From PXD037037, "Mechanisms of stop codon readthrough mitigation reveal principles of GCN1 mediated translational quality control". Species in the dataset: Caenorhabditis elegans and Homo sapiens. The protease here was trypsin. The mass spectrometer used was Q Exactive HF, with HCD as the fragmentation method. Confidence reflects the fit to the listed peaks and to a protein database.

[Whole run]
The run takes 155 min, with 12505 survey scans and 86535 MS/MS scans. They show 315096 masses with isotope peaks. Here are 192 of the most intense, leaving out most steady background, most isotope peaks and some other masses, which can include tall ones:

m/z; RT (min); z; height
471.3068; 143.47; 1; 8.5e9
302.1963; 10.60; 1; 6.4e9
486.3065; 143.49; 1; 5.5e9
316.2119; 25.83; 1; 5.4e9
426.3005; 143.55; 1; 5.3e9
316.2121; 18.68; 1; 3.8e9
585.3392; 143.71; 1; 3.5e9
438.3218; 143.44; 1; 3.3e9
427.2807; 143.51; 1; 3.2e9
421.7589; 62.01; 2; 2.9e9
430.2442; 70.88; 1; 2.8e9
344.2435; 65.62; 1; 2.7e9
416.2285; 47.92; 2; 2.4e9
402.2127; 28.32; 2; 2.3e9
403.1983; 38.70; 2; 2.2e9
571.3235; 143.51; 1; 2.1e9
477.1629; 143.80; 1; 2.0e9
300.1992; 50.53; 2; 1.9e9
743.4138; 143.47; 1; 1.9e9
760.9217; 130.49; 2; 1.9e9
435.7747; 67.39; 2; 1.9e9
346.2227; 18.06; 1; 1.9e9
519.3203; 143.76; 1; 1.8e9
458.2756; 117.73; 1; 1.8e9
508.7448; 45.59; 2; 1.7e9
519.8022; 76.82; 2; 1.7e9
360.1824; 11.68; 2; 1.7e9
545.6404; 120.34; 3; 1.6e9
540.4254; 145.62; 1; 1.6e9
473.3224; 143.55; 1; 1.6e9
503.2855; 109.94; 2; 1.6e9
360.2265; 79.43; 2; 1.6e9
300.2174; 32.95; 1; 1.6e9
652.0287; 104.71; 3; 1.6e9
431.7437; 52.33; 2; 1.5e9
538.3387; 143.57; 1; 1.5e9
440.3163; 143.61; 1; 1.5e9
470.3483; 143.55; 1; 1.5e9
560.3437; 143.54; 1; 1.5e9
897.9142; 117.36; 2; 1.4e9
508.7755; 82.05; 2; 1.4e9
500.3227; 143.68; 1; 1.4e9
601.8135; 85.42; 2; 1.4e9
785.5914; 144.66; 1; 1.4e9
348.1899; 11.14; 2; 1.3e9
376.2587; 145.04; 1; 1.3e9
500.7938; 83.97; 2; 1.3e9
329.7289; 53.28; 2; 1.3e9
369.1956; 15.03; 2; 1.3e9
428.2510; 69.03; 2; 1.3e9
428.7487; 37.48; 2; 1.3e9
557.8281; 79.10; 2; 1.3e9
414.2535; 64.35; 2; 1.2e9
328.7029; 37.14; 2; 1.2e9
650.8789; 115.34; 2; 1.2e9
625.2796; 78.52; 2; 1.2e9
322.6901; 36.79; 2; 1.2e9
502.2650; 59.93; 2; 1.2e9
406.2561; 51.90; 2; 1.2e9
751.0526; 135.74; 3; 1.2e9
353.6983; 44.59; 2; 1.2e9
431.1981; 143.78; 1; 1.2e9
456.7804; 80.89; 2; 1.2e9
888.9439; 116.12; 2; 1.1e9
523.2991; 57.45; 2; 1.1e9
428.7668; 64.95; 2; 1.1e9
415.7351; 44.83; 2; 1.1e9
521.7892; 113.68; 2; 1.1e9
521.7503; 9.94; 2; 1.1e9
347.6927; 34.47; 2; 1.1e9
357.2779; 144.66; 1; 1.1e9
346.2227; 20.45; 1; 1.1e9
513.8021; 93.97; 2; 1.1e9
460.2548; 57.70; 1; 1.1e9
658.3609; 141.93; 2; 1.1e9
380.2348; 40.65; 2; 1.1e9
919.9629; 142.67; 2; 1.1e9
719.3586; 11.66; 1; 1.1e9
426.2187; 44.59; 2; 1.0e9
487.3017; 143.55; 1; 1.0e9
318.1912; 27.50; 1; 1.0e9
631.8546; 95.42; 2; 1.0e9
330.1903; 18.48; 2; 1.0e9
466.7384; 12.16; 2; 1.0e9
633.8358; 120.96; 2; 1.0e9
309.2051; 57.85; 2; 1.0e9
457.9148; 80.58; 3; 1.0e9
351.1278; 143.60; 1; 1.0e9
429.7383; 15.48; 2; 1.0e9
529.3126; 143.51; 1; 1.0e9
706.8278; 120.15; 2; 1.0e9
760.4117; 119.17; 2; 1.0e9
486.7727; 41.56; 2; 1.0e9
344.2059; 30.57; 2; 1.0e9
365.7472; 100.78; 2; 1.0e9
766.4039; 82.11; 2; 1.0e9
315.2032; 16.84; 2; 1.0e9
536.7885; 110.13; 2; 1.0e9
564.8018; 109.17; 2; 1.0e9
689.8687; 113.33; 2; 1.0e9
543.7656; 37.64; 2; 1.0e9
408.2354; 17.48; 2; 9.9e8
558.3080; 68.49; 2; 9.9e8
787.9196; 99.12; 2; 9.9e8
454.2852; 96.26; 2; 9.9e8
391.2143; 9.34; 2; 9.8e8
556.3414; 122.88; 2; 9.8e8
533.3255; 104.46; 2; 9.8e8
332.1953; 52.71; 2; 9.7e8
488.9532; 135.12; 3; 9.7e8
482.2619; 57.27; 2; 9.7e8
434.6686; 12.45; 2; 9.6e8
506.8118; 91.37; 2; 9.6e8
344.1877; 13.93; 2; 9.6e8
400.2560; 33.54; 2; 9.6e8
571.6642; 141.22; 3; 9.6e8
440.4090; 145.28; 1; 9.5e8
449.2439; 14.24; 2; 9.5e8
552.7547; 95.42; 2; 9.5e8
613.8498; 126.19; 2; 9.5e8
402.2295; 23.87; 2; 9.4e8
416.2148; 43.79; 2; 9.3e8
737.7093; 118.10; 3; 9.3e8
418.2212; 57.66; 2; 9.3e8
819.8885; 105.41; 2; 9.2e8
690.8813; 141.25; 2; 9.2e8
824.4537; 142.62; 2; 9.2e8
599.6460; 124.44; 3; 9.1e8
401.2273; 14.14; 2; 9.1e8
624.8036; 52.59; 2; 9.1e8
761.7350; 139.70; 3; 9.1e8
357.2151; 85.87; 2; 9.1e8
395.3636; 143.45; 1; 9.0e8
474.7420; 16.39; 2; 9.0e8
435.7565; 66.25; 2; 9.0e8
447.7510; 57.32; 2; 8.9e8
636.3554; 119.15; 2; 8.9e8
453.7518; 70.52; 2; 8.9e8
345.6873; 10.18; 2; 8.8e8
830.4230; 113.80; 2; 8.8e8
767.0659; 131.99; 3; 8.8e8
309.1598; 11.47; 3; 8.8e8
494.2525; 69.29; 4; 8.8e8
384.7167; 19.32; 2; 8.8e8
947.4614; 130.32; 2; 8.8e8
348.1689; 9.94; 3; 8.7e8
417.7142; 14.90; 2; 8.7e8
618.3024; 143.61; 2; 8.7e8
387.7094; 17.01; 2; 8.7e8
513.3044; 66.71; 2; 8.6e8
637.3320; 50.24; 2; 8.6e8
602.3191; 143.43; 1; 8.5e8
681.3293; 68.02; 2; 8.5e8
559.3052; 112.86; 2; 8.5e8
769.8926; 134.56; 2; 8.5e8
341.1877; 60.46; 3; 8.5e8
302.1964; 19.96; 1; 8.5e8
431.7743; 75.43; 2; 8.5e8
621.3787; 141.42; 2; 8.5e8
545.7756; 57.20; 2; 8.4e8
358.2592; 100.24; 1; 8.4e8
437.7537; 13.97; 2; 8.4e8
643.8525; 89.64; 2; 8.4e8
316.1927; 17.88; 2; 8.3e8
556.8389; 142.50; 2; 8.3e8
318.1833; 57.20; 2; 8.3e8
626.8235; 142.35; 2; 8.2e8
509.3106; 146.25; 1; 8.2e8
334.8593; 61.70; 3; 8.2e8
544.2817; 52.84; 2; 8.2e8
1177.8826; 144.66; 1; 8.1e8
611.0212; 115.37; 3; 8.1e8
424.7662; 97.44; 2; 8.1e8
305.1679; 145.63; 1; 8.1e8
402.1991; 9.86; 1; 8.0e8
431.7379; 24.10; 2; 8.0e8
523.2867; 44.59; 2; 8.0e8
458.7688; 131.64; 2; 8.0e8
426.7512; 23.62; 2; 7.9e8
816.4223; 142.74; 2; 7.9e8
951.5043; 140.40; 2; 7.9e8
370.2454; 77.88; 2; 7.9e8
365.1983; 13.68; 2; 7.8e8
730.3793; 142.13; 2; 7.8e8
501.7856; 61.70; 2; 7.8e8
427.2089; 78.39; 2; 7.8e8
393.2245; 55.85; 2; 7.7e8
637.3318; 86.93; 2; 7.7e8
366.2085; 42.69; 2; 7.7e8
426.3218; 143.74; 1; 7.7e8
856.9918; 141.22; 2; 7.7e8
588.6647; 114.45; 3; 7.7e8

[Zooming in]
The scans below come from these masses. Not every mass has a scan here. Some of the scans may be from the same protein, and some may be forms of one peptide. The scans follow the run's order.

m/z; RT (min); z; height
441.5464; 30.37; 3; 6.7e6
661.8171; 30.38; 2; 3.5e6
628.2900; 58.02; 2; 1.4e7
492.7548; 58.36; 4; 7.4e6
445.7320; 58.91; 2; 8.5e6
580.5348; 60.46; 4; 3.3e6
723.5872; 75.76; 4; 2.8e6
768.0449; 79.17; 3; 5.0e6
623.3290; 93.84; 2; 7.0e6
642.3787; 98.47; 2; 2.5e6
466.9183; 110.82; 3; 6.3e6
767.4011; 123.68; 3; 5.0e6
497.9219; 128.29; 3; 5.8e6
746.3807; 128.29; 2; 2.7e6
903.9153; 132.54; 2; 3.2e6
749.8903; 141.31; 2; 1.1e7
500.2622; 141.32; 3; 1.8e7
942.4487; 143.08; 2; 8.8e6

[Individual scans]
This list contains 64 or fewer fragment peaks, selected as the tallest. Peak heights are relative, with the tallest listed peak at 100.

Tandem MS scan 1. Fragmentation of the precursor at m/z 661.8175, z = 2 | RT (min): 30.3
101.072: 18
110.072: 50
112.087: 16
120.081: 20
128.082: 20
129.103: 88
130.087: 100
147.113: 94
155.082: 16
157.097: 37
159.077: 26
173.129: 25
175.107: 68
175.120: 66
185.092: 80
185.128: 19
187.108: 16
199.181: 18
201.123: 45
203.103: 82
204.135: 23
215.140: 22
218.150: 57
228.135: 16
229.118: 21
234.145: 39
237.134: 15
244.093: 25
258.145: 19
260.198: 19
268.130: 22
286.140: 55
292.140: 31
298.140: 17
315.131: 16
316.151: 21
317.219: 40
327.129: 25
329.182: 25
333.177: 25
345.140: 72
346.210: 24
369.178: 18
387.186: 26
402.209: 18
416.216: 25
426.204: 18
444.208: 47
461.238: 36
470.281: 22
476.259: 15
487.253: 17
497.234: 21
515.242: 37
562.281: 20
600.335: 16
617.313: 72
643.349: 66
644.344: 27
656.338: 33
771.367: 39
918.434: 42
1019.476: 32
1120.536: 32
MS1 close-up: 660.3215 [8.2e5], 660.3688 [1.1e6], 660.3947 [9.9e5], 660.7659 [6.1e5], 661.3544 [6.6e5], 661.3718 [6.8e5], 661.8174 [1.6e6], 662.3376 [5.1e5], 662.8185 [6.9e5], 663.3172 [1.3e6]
Suggested sequence: TTTTFDGEHVSK - secure, 99%
Interpreted peaks: 147.113 [y(1)]; 234.145 [y(2)]; 656.338 [y(6)]; 771.367 [y(7)]; 918.434 [y(8)]; 1019.476 [y(9)]; 1120.536 [y(10)]; 203.103 [b(2)]; 129.103 [y(1)-H2O]; 130.087 [y(1)-NH3]; 185.092 [b(2)-H2O]; 286.140 [b(3)-H2O]; 387.186 [b(4)-H2O]; 175.107 [a(2)]; 110.072 [immonium H]; 120.081 [immonium F]

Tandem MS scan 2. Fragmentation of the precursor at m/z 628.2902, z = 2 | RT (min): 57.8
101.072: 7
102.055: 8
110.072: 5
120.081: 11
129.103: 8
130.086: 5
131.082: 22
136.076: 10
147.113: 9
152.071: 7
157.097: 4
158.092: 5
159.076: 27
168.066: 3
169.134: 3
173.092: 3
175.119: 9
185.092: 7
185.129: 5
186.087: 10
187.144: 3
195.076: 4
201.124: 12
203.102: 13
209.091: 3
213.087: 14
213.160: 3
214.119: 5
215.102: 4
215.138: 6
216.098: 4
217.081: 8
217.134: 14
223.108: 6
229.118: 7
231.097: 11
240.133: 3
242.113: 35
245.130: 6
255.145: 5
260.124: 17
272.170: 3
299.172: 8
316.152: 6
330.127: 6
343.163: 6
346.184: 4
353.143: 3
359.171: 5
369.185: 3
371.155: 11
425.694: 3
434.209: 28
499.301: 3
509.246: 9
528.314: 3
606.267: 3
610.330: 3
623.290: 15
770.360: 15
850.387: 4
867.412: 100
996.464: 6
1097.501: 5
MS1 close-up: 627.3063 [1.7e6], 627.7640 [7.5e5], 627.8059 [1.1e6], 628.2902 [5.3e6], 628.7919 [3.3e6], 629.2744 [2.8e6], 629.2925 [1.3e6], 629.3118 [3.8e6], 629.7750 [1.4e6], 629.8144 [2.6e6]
Suggested sequence: SATEPFNYNGR - secure, 99%
Interpreted peaks: 175.119 [y(1)]; 346.184 [y(3)]; 509.246 [y(4)]; 623.290 [y(5)]; 770.360 [y(6)]; 867.412 [y(7)]; 434.209 [y(7)(2+)]; 1097.501 [y(9)]; 159.076 [b(2)]; 260.124 [b(3)]; 158.092 [y(1)-NH3]; 606.267 [y(5)-NH3]; 850.387 [y(7)-NH3]; 425.694 [y(7)-NH3(2+)]; 242.113 [b(3)-H2O]; 371.155 [b(4)-H2O]; 131.082 [a(2)]; 173.092 [internal AT]; 203.102 [internal TE-CO]; 213.087 [internal TE-H2O]; 217.134 [internal PF-CO]; 231.097 [internal TE]; 245.130 [internal PF]; 359.171 [internal PFN]; 102.055 [immonium E]; 120.081 [immonium F]; 136.076 [immonium Y]

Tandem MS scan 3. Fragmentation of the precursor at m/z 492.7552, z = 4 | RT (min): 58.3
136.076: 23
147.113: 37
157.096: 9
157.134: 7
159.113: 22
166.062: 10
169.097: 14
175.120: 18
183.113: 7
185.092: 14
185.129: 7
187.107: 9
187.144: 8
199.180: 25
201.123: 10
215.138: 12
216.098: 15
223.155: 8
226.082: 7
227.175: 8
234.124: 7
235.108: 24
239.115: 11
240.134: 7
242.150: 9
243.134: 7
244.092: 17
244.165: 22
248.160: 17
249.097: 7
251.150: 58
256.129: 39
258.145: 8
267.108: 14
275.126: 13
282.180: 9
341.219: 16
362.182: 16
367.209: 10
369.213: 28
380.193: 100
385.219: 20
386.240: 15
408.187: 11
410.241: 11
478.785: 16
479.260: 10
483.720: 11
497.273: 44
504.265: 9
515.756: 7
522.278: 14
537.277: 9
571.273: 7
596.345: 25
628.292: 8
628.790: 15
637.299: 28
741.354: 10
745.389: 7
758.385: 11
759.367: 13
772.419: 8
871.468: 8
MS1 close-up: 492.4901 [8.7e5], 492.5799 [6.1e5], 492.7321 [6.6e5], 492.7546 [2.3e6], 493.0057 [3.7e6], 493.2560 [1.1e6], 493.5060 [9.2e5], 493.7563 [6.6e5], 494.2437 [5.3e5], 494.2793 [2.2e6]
Suggested sequence: SPALQVVNEEEHLHHTK - secure, 99%
Interpreted peaks: 147.113 [y(1)]; 248.160 [y(2)]; 385.219 [y(3)]; 522.278 [y(4)]; 772.419 [y(6)]; 258.145 [y(6)(3+)]; 515.756 [y(8)(2+)]; 637.299 [y(10)(2+)]; 185.092 [b(2)]; 256.129 [b(3)]; 369.213 [b(4)]; 497.273 [b(5)]; 596.345 [b(6)]; 367.209 [y(3)-H2O]; 504.265 [y(4)-H2O]; 571.273 [y(9)-H2O(2+)]; 628.292 [y(10)-H2O(2+)]; 628.790 [y(10)-NH3(2+)]; 479.260 [b(5)-H2O]; 157.096 [a(2)]; 341.219 [a(4)]; 282.180 [internal PAL]; 362.182 [internal EHL-H2O]; 380.193 [internal EHL]; 410.241 [internal PALQ]

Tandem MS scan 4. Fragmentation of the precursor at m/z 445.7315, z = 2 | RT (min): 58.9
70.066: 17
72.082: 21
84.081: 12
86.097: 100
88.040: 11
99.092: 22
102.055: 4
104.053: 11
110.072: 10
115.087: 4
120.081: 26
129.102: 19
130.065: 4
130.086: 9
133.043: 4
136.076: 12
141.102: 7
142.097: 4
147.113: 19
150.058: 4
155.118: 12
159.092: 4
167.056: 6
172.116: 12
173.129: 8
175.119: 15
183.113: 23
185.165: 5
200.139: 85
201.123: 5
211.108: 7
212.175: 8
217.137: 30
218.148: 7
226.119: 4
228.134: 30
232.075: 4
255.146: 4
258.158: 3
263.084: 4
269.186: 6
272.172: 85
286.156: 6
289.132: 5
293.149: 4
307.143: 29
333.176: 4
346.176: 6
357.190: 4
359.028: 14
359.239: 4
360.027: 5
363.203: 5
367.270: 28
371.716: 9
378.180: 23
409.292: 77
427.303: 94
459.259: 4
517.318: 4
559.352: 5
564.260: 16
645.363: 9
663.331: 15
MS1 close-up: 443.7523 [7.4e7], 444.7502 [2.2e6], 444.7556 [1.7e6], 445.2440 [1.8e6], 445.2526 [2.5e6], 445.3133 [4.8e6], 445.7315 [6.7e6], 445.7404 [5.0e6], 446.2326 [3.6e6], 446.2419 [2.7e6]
Suggested sequence: NIVWAC[+57.0215]K - secure, 99%
Interpreted peaks: 147.113 [y(1)]; 307.143 [y(2)]; 378.180 [y(3)]; 564.260 [y(4)]; 663.331 [y(5)]; 228.134 [b(2)]; 129.102 [y(1)-H2O]; 130.086 [y(1)-NH3]; 289.132 [y(2)-H2O]; 211.108 [b(2)-NH3]; 200.139 [a(2)]; 357.190 [internal VWA]; 72.082 [immonium V]; 84.081 [immonium K-NH3]; 86.097 [immonium L/I]; 133.043 [immonium C(cam)]; 159.092 [immonium W]

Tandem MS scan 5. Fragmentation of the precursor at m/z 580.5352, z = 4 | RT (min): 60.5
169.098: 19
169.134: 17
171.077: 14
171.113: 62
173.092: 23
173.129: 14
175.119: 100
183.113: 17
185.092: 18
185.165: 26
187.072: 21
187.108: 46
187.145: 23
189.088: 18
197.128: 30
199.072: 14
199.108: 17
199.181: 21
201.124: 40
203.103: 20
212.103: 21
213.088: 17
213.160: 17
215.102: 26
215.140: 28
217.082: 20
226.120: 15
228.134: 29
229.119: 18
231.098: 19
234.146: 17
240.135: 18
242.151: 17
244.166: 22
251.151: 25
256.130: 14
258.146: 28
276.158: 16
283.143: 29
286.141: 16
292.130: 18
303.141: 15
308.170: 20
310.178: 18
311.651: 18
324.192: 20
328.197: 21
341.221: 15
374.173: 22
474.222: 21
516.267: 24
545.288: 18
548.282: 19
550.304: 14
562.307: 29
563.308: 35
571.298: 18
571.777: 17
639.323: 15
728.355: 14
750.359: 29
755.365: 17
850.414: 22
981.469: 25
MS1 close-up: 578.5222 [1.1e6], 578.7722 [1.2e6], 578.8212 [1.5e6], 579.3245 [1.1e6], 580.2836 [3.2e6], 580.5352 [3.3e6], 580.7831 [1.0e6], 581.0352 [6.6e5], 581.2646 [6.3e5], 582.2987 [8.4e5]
Suggested sequence: LHENQQIVIDM[+15.9949]PEHNVEEK selected as M+1 - uncertain, 55%
Interpreted peaks: 276.158 [y(2)]; 203.103 [y(3)(2+)]; 755.365 [y(6)]; 981.469 [y(8)]; 728.355 [y(12)(2+)]; 251.151 [b(2)]; 311.651 [b(5)(2+)]; 750.359 [b(6)]; 258.146 [y(2)-H2O]; 303.141 [b(5)-NH3(2+)]

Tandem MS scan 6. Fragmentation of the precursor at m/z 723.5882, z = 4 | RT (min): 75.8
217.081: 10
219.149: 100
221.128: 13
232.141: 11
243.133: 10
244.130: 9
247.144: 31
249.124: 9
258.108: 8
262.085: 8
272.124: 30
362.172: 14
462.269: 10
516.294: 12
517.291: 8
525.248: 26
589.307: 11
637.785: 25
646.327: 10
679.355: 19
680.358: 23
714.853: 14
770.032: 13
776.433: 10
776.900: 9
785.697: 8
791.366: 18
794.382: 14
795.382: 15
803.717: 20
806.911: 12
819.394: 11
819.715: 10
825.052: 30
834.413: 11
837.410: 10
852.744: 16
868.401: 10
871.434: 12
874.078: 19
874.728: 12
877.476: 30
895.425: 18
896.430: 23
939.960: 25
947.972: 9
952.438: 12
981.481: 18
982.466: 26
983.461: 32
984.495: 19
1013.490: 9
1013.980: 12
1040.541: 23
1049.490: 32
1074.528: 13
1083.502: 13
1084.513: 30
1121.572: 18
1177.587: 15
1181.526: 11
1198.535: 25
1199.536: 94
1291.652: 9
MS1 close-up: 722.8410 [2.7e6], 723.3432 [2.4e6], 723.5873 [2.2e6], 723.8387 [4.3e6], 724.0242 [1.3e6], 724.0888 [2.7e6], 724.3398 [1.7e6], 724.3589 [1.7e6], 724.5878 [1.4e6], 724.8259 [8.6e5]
Suggested sequence: GDVFTC[+57.0215]SVM[+15.9949]HEALHNHYTQK[+58.0055]SISR - favoured, 70%
Interpreted peaks: 462.269 [y(4)]; 776.433 [y(6)]; 877.476 [y(7)]; 1040.541 [y(8)]; 1177.587 [y(9)]; 589.307 [y(9)(2+)]; 1291.652 [y(10)]; 646.327 [y(10)(2+)]; 714.853 [y(11)(2+)]; 806.911 [y(13)(2+)]; 871.434 [y(14)(2+)]; 939.960 [y(15)(2+)]; 1013.490 [y(16)(2+)]; 791.366 [y(19)(3+)]; 825.052 [y(20)(3+)]; 874.078 [y(21)(3+)]; 272.124 [b(3)]; 981.481 [y(16)-CH4SO(2+)]; 244.130 [a(3)]; 362.172 [internal DVF]

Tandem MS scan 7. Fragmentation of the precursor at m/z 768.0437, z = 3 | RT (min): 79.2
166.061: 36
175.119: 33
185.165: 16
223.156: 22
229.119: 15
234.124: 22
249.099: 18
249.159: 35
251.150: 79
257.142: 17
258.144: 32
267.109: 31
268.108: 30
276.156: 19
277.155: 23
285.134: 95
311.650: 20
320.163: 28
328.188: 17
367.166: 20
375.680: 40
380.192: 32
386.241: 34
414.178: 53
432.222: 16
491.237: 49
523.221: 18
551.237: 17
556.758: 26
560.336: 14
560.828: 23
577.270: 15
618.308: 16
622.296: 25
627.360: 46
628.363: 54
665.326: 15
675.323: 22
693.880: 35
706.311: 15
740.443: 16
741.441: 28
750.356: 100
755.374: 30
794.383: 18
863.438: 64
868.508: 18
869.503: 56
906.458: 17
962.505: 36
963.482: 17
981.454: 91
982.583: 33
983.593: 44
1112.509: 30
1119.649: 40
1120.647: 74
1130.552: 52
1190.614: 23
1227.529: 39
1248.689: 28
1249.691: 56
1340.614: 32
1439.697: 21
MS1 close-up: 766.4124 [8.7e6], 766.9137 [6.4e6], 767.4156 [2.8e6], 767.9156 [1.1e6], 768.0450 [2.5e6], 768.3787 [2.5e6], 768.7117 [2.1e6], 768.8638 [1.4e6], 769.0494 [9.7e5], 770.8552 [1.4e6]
Suggested sequence: LHENQQIVIDMPEHNVEEK - secure, 99%
Interpreted peaks: 276.156 [y(2)]; 618.308 [y(5)]; 755.374 [y(6)]; 981.454 [y(8)]; 491.237 [y(8)(2+)]; 1112.509 [y(9)]; 556.758 [y(9)(2+)]; 1227.529 [y(10)]; 1340.614 [y(11)]; 1439.697 [y(12)]; 251.150 [b(2)]; 380.192 [b(3)]; 622.296 [b(5)]; 311.650 [b(5)(2+)]; 750.356 [b(6)]; 375.680 [b(6)(2+)]; 863.438 [b(7)]; 432.222 [b(7)(2+)]; 962.505 [b(8)]; 1190.614 [b(10)]; 258.144 [y(2)-H2O]; 367.166 [b(6)-NH3(2+)]; 223.156 [a(2)]; 229.119 [internal ID]; 249.099 [internal HE-H2O]; 267.109 [internal HE]; 328.188 [internal VID]; 577.270 [internal PEHNV]; 706.311 [internal PEHNVE]

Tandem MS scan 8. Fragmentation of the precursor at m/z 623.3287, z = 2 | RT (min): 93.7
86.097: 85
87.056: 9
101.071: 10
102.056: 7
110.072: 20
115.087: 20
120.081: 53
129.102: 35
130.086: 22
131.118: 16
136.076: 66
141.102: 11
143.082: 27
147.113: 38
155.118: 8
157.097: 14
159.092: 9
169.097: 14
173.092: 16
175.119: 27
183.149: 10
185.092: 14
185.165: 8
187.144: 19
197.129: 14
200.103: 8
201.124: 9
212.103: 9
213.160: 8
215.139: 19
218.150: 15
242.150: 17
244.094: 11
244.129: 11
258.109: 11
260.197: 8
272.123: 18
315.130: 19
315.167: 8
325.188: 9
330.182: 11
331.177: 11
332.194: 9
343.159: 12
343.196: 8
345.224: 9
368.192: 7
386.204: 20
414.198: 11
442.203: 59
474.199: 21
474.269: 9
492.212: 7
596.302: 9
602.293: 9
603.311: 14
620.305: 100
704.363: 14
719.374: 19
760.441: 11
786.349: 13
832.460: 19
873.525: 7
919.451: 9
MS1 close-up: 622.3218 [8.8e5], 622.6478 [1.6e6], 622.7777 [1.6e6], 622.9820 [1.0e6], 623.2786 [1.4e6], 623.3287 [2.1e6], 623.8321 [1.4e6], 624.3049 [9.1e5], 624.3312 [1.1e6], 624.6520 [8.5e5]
Suggested sequence: AADGVIVPGGFDK - secure, 99%
Interpreted peaks: 147.113 [y(1)]; 620.305 [y(6)]; 719.374 [y(7)]; 832.460 [y(8)]; 143.082 [b(2)]; 258.109 [b(3)]; 315.130 [b(4)]; 414.198 [b(5)]; 129.102 [y(1)-H2O]; 130.086 [y(1)-NH3]; 244.129 [y(2)-H2O]; 602.293 [y(6)-H2O]; 115.087 [a(2)]; 386.204 [a(5)]; 212.103 [internal PGG]; 244.094 [internal ADG]; 272.123 [internal DGV]; 343.159 [internal ADGV]; 474.199 [internal PGGFD]; 86.097 [immonium L/I]; 120.081 [immonium F]

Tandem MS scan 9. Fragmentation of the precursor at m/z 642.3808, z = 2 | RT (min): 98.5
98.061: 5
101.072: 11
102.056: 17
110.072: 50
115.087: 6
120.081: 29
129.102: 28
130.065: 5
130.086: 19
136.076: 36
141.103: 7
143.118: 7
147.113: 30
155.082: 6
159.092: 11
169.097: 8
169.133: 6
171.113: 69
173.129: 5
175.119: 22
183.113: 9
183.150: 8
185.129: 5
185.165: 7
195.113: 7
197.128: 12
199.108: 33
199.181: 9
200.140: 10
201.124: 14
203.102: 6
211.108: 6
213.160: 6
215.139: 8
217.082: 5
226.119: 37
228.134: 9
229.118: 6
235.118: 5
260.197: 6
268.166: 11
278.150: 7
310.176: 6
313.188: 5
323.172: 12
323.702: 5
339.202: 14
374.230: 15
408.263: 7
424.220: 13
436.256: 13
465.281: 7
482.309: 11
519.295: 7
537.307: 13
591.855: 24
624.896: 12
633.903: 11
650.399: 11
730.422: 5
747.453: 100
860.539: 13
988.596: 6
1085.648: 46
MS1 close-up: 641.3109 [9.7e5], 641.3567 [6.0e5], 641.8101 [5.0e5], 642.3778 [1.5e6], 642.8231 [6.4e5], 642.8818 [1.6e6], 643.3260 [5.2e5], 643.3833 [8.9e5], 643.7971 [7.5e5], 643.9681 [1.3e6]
Suggested sequence: TPPQLPPAPPIR - secure, 99%
Interpreted peaks: 175.119 [y(1)]; 482.309 [y(4)]; 650.399 [y(6)]; 747.453 [y(7)]; 374.230 [y(7)(2+)]; 860.539 [y(8)]; 988.596 [y(9)]; 1085.648 [y(10)]; 591.855 [y(11)(2+)]; 199.108 [b(2)]; 424.220 [b(4)]; 537.307 [b(5)]; 465.281 [y(4)-NH3]; 730.422 [y(7)-NH3]; 278.150 [b(3)-H2O]; 519.295 [b(5)-H2O]; 171.113 [a(2)]; 268.166 [a(3)]; 141.103 [internal PA-CO]; 169.097 [internal PA]; 195.113 [internal PP]; 226.119 [internal PQ]; 323.172 [internal PPQ]; 339.202 [internal PQL]; 436.256 [internal PPQL]; 101.072 [immonium Q]

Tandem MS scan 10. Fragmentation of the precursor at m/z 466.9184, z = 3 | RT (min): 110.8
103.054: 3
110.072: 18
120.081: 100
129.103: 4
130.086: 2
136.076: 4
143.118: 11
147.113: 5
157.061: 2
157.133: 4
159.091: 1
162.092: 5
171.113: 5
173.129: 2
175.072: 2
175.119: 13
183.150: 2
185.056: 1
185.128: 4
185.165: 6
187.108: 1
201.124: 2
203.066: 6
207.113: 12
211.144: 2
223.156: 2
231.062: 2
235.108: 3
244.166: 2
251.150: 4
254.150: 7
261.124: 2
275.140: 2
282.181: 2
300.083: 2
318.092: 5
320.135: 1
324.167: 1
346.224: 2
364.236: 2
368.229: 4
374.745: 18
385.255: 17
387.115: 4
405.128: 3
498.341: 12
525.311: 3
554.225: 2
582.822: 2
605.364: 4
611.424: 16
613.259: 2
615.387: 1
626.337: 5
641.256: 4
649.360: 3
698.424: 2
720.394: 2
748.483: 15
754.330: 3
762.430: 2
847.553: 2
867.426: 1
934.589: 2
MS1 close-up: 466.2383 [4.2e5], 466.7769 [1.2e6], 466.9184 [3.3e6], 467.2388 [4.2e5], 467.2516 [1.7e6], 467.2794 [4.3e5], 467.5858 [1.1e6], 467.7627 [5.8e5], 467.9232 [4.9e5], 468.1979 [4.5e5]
Suggested sequence: FSDDSVHLIPLR - secure, 99%
Interpreted peaks: 175.119 [y(1)]; 385.255 [y(3)]; 498.341 [y(4)]; 611.424 [y(5)]; 748.483 [y(6)]; 374.745 [y(6)(2+)]; 847.553 [y(7)]; 934.589 [y(8)]; 525.311 [y(9)(2+)]; 582.822 [y(10)(2+)]; 626.337 [y(11)(2+)]; 235.108 [b(2)]; 368.229 [y(3)-NH3]; 207.113 [a(2)]; 175.072 [internal SD-CO]; 183.150 [internal IP-CO]; 185.056 [internal SD-H2O]; 187.108 [internal SV]; 203.066 [internal SD]; 211.144 [internal IP]; 223.156 [internal HL-CO]; 231.062 [internal DD]; 251.150 [internal HL]; 300.083 [internal SDD-H2O]; 318.092 [internal SDD]; 324.167 [internal SVH]; 364.236 [internal HLI]; 405.128 [internal SDDS]; 110.072 [immonium H]; 120.081 [immonium F]

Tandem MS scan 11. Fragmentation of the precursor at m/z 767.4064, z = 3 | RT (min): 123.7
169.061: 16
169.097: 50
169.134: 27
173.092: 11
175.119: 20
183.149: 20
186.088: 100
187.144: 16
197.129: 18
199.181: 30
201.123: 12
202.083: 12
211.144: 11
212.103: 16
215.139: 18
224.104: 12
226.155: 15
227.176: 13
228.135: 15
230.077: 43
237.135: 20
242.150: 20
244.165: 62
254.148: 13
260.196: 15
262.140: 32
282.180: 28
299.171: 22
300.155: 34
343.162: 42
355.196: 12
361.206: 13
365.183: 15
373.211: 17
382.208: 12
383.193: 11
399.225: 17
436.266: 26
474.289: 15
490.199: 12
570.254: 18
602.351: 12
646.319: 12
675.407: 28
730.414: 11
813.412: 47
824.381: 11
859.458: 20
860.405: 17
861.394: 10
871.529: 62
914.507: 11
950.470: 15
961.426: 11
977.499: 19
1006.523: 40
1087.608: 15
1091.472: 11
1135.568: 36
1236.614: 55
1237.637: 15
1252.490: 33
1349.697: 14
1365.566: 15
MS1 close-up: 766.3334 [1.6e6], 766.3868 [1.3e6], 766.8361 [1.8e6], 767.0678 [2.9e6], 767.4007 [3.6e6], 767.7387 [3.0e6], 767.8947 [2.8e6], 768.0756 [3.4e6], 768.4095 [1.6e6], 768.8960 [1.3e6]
Suggested sequence: NDLMNVHVSLILHPNATGEPK selected as M+1 - favoured, 80%
Interpreted peaks: 244.165 [y(2)]; 373.211 [y(3)]; 813.412 [y(8)]; 950.470 [y(9)]; 230.077 [b(2)]; 343.162 [b(3)]; 824.381 [b(7)]; 226.155 [y(2)-H2O]; 355.196 [y(3)-H2O]; 202.083 [a(2)]

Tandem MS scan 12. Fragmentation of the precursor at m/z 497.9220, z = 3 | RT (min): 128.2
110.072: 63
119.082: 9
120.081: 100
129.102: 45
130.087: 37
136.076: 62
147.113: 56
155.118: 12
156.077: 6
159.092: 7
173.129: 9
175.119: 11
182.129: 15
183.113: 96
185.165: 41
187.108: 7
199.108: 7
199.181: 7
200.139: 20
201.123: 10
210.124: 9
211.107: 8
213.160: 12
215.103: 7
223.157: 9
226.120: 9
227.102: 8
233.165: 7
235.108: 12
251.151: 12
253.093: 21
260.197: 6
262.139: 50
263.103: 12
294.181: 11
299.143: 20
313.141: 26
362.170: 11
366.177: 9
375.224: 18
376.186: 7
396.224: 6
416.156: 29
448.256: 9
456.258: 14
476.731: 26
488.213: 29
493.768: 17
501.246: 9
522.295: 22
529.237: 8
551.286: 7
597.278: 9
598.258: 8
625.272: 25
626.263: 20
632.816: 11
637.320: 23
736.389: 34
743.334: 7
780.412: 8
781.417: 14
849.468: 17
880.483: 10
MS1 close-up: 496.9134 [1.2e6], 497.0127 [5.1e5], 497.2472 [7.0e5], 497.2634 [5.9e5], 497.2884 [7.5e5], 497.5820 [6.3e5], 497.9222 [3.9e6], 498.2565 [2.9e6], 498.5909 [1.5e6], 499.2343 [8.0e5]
Suggested sequence: QVYDHIVDFLDK - secure, 99%
Interpreted peaks: 147.113 [y(1)]; 262.139 [y(2)]; 375.224 [y(3)]; 522.295 [y(4)]; 637.320 [y(5)]; 736.389 [y(6)]; 849.468 [y(7)]; 493.768 [y(8)(2+)]; 551.286 [y(9)(2+)]; 632.816 [y(10)(2+)]; 129.102 [y(1)-H2O]; 130.087 [y(1)-NH3]; 210.124 [b(2)-H2O]; 211.107 [b(2)-NH3]; 488.213 [b(4)-H2O]; 625.272 [b(5)-H2O]; 626.263 [b(5)-NH3]; 313.141 [b(5)-H2O(2+)]; 476.731 [b(8)-H2O(2+)]; 200.139 [a(2)]; 185.165 [internal IV-CO]; 187.108 [internal VD-CO]; 213.160 [internal IV]; 215.103 [internal VD]; 223.157 [internal HI-CO]; 235.108 [internal DF-CO]; 251.151 [internal HI]; 253.093 [internal DH]; 263.103 [internal DF]; 362.170 [internal VDF]; 366.177 [internal DHI]; 376.186 [internal DFL]; 416.156 [internal YDH]; 529.237 [internal YDHI]; 110.072 [immonium H]; 120.081 [immonium F]; 136.076 [immonium Y]

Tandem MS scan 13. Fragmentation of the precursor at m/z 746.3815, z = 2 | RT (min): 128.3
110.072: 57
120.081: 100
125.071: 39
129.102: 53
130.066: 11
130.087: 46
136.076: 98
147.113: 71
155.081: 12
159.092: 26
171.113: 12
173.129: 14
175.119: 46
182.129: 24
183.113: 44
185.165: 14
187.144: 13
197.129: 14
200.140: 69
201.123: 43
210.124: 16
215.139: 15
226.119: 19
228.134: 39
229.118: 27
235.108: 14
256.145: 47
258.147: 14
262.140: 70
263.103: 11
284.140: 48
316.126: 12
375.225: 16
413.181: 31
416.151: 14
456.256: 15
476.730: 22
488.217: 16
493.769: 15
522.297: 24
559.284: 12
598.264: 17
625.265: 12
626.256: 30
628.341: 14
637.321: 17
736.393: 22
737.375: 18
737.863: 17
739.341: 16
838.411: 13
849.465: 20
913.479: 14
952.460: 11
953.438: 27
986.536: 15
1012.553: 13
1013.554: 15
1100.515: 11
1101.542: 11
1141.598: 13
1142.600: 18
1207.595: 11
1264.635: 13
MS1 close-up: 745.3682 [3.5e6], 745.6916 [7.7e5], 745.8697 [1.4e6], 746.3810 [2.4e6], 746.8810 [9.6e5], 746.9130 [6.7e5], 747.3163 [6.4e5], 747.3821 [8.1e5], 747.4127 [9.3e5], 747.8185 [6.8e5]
Same neutral mass as scan 12, in a different charge state and at about the same time. The peaks in common include that scan's y(1), y(2), y(3), y(4), y(5), y(6), y(7) and y(8)(2+).
Suggested sequence: QVYDHIVDFLDK - secure, 99%
Interpreted peaks: 147.113 [y(1)]; 262.140 [y(2)]; 375.225 [y(3)]; 522.297 [y(4)]; 637.321 [y(5)]; 736.393 [y(6)]; 849.465 [y(7)]; 986.536 [y(8)]; 493.769 [y(8)(2+)]; 1101.542 [y(9)]; 1264.635 [y(10)]; 228.134 [b(2)]; 129.102 [y(1)-H2O]; 130.087 [y(1)-NH3]; 210.124 [b(2)-H2O]; 488.217 [b(4)-H2O]; 625.265 [b(5)-H2O]; 626.256 [b(5)-NH3]; 739.341 [b(6)-NH3]; 838.411 [b(7)-NH3]; 952.460 [b(8)-H2O]; 953.438 [b(8)-NH3]; 476.730 [b(8)-H2O(2+)]; 1100.515 [b(9)-NH3]; 200.140 [a(2)]; 737.375 [precursor-H2O(2+)]; 737.863 [precursor-NH3(2+)]; 201.123 [internal LD-CO]; 229.118 [internal LD]; 235.108 [internal DF-CO]; 263.103 [internal DF]; 110.072 [immonium H]; 120.081 [immonium F]; 136.076 [immonium Y]

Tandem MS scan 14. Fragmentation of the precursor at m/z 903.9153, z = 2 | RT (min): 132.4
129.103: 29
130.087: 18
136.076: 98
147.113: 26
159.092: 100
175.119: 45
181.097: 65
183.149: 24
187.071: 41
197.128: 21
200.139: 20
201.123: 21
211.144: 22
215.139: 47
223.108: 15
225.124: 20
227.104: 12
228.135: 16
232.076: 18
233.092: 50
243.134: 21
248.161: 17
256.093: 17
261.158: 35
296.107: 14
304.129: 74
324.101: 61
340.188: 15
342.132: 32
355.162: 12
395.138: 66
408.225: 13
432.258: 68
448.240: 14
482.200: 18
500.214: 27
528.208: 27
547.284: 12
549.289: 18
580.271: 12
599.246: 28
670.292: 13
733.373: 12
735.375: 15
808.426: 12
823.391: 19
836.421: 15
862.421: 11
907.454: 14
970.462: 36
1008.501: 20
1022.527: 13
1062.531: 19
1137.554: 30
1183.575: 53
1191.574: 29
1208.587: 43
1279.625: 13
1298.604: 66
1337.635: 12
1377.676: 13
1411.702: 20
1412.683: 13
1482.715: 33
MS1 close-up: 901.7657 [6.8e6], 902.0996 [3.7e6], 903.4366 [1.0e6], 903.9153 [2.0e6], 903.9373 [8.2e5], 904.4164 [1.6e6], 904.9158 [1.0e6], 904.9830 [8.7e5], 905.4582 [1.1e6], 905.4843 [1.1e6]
Suggested sequence: YC[+57.0215]AIDGGVFFEDGTVR selected as M+1 - secure, 99%
Interpreted peaks: 175.119 [y(1)]; 432.258 [y(4)]; 547.284 [y(5)]; 823.391 [y(7)]; 970.462 [y(8)]; 1183.575 [y(11)]; 1298.604 [y(12)]; 1411.702 [y(13)]; 1482.715 [y(14)]; 324.101 [b(2)]; 395.138 [b(3)]; 296.107 [a(2)]; 136.076 [immonium Y]

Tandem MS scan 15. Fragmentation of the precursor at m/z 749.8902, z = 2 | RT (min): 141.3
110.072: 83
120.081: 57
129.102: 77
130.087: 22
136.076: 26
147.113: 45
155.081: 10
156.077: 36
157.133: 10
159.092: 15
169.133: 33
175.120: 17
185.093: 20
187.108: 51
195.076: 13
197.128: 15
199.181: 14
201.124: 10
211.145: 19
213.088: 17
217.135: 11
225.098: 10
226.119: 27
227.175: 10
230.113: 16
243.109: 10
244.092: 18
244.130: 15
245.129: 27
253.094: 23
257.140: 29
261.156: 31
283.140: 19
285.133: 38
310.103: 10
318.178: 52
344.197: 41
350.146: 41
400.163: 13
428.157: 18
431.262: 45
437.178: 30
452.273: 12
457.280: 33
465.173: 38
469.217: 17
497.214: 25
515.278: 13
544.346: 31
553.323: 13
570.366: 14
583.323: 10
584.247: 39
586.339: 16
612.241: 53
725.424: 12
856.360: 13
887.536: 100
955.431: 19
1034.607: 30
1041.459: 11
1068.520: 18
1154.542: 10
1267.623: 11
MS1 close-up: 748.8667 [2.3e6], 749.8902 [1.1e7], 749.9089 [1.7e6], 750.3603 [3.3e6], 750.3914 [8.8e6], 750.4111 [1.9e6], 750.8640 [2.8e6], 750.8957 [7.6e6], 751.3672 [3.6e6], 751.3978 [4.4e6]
Suggested sequence: DPDHFPFVLLGNK - secure, 99%
Interpreted peaks: 147.113 [y(1)]; 261.156 [y(2)]; 318.178 [y(3)]; 431.262 [y(4)]; 544.346 [y(5)]; 887.536 [y(8)]; 1034.607 [y(9)]; 586.339 [y(10)(2+)]; 213.088 [b(2)]; 465.173 [b(4)]; 612.241 [b(5)]; 856.360 [b(7)]; 955.431 [b(8)]; 1068.520 [b(9)]; 129.102 [y(1)-H2O]; 130.087 [y(1)-NH3]; 244.130 [y(2)-NH3]; 195.076 [b(2)-H2O]; 310.103 [b(3)-H2O]; 469.217 [b(8)-H2O(2+)]; 185.093 [a(2)]; 437.178 [a(4)]; 584.247 [a(5)]; 199.181 [internal LL-CO]; 217.135 [internal FP-CO]; 225.098 [internal DH-CO]; 227.175 [internal LL]; 245.129 [internal FP]; 253.094 [internal DH]; 257.140 [internal HF-CO]; 285.133 [internal HF]; 344.197 [internal PFV]; 350.146 [internal PDH]; 400.163 [internal DHF]; 457.280 [internal PFVL]; 497.214 [internal PDHF]; 570.366 [internal PFVLL]; 110.072 [immonium H]; 120.081 [immonium F]

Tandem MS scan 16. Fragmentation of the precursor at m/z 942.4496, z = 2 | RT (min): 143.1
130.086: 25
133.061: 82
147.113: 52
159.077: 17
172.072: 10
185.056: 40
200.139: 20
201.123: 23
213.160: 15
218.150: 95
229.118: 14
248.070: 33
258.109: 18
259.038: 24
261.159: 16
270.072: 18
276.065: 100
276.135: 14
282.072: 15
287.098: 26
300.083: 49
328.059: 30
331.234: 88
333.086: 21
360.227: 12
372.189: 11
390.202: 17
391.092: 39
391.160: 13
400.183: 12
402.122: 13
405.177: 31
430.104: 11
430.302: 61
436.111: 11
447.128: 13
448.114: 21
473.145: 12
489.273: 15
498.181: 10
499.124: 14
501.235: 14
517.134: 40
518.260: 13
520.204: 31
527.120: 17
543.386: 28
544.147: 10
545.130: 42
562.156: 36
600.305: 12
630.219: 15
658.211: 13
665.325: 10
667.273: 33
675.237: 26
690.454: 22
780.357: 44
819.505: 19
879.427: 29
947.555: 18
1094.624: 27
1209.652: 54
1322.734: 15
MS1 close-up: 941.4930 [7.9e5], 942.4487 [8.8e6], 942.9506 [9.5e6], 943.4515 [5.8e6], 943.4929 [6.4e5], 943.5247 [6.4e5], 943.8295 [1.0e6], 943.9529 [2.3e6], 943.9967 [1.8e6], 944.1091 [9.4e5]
Suggested sequence: DC[+57.0215]DGNIDFQEFLVIAK - secure, 99%
Interpreted peaks: 147.113 [y(1)]; 218.150 [y(2)]; 331.234 [y(3)]; 430.302 [y(4)]; 543.386 [y(5)]; 690.454 [y(6)]; 819.505 [y(7)]; 947.555 [y(8)]; 1094.624 [y(9)]; 1209.652 [y(10)]; 1322.734 [y(11)]; 276.065 [b(2)]; 391.092 [b(3)]; 448.114 [b(4)]; 562.156 [b(5)]; 675.237 [b(6)]; 130.086 [y(1)-NH3]; 200.139 [y(2)-H2O]; 201.123 [y(2)-NH3]; 430.104 [b(4)-H2O]; 544.147 [b(5)-H2O]; 545.130 [b(5)-NH3]; 658.211 [b(6)-NH3]; 248.070 [a(2)]; 172.072 [internal GN]; 213.160 [internal LV]; 229.118 [internal ID]; 258.109 [internal QE]; 261.159 [internal FL]; 276.135 [internal FQ]; 287.098 [internal DGN]; 333.086 [internal C[+57.0215]DG]; 360.227 [internal FLV]; 372.189 [internal EFL-H2O]; 390.202 [internal EFL]; 391.160 [internal DFQ]; 400.183 [internal DGNI]; 405.177 [internal FQE]; 447.128 [internal C[+57.0215]DGN]; 489.273 [internal EFLV]; 518.260 [internal QEFL]; 520.204 [internal DFQE]

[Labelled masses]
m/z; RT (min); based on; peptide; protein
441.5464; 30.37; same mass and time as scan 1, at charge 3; TTTTFDGEHVSK; Transmembrane protein (Q9GYM4)
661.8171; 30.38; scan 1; TTTTFDGEHVSK; Transmembrane protein (Q9GYM4)
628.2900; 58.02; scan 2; SATEPFNYNGR; pqn-83
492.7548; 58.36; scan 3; SPALQVVNEEEHLHHTK; ctps-1
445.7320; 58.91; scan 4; NIVWAC[+57.0215]K; pqn-83
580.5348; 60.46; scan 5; LHENQQIVIDM[+15.9949]PEHNVEEK selected as M+1 (uncertain); ctps-1, if the peptide is right
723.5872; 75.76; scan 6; GDVFTC[+57.0215]SVM[+15.9949]HEALHNHYTQK[+58.0055]SISR (uncertain); -
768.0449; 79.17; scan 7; LHENQQIVIDMPEHNVEEK; ctps-1
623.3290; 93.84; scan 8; AADGVIVPGGFDK; ctps-1
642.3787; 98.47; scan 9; TPPQLPPAPPIR; Transmembrane protein (Q9GYM4)
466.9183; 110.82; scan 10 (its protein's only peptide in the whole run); FSDDSVHLIPLR; hpl-1 (rests on one peptide)
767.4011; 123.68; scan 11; NDLMNVHVSLILHPNATGEPK selected as M+1 (uncertain); ctps-1, if the peptide is right
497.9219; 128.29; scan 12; QVYDHIVDFLDK; Transmembrane protein (Q9GYM4)
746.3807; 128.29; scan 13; QVYDHIVDFLDK; Transmembrane protein (Q9GYM4)
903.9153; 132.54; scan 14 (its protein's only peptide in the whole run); YC[+57.0215]AIDGGVFFEDGTVR selected as M+1; col-98 (rests on one peptide)
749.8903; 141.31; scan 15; DPDHFPFVLLGNK; rab-7
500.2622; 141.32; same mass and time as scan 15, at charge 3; DPDHFPFVLLGNK; rab-7
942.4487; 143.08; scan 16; DC[+57.0215]DGNIDFQEFLVIAK; cal-5

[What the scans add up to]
- Scans 1, 9, 12 and 13: 3 peptides of Transmembrane protein (CELE_R03H10.2, Q9GYM4). These scans cover residues 11-22, 70-81 and 294-305 of its 382 residues.
- Scans 2 and 4: 2 peptides of CX domain-containing protein (pqn-83, Q9U2K1). These scans cover residues 161-171 and 248-254 of its 395 residues.
- Scans 3, 7 and 8: 3 peptides of CTP synthase (ctps-1, A0A8S4QD99). These scans cover residues 390-402, 455-473 and 638-654 of its 690 residues. Scans 5 and 11 may belong here too.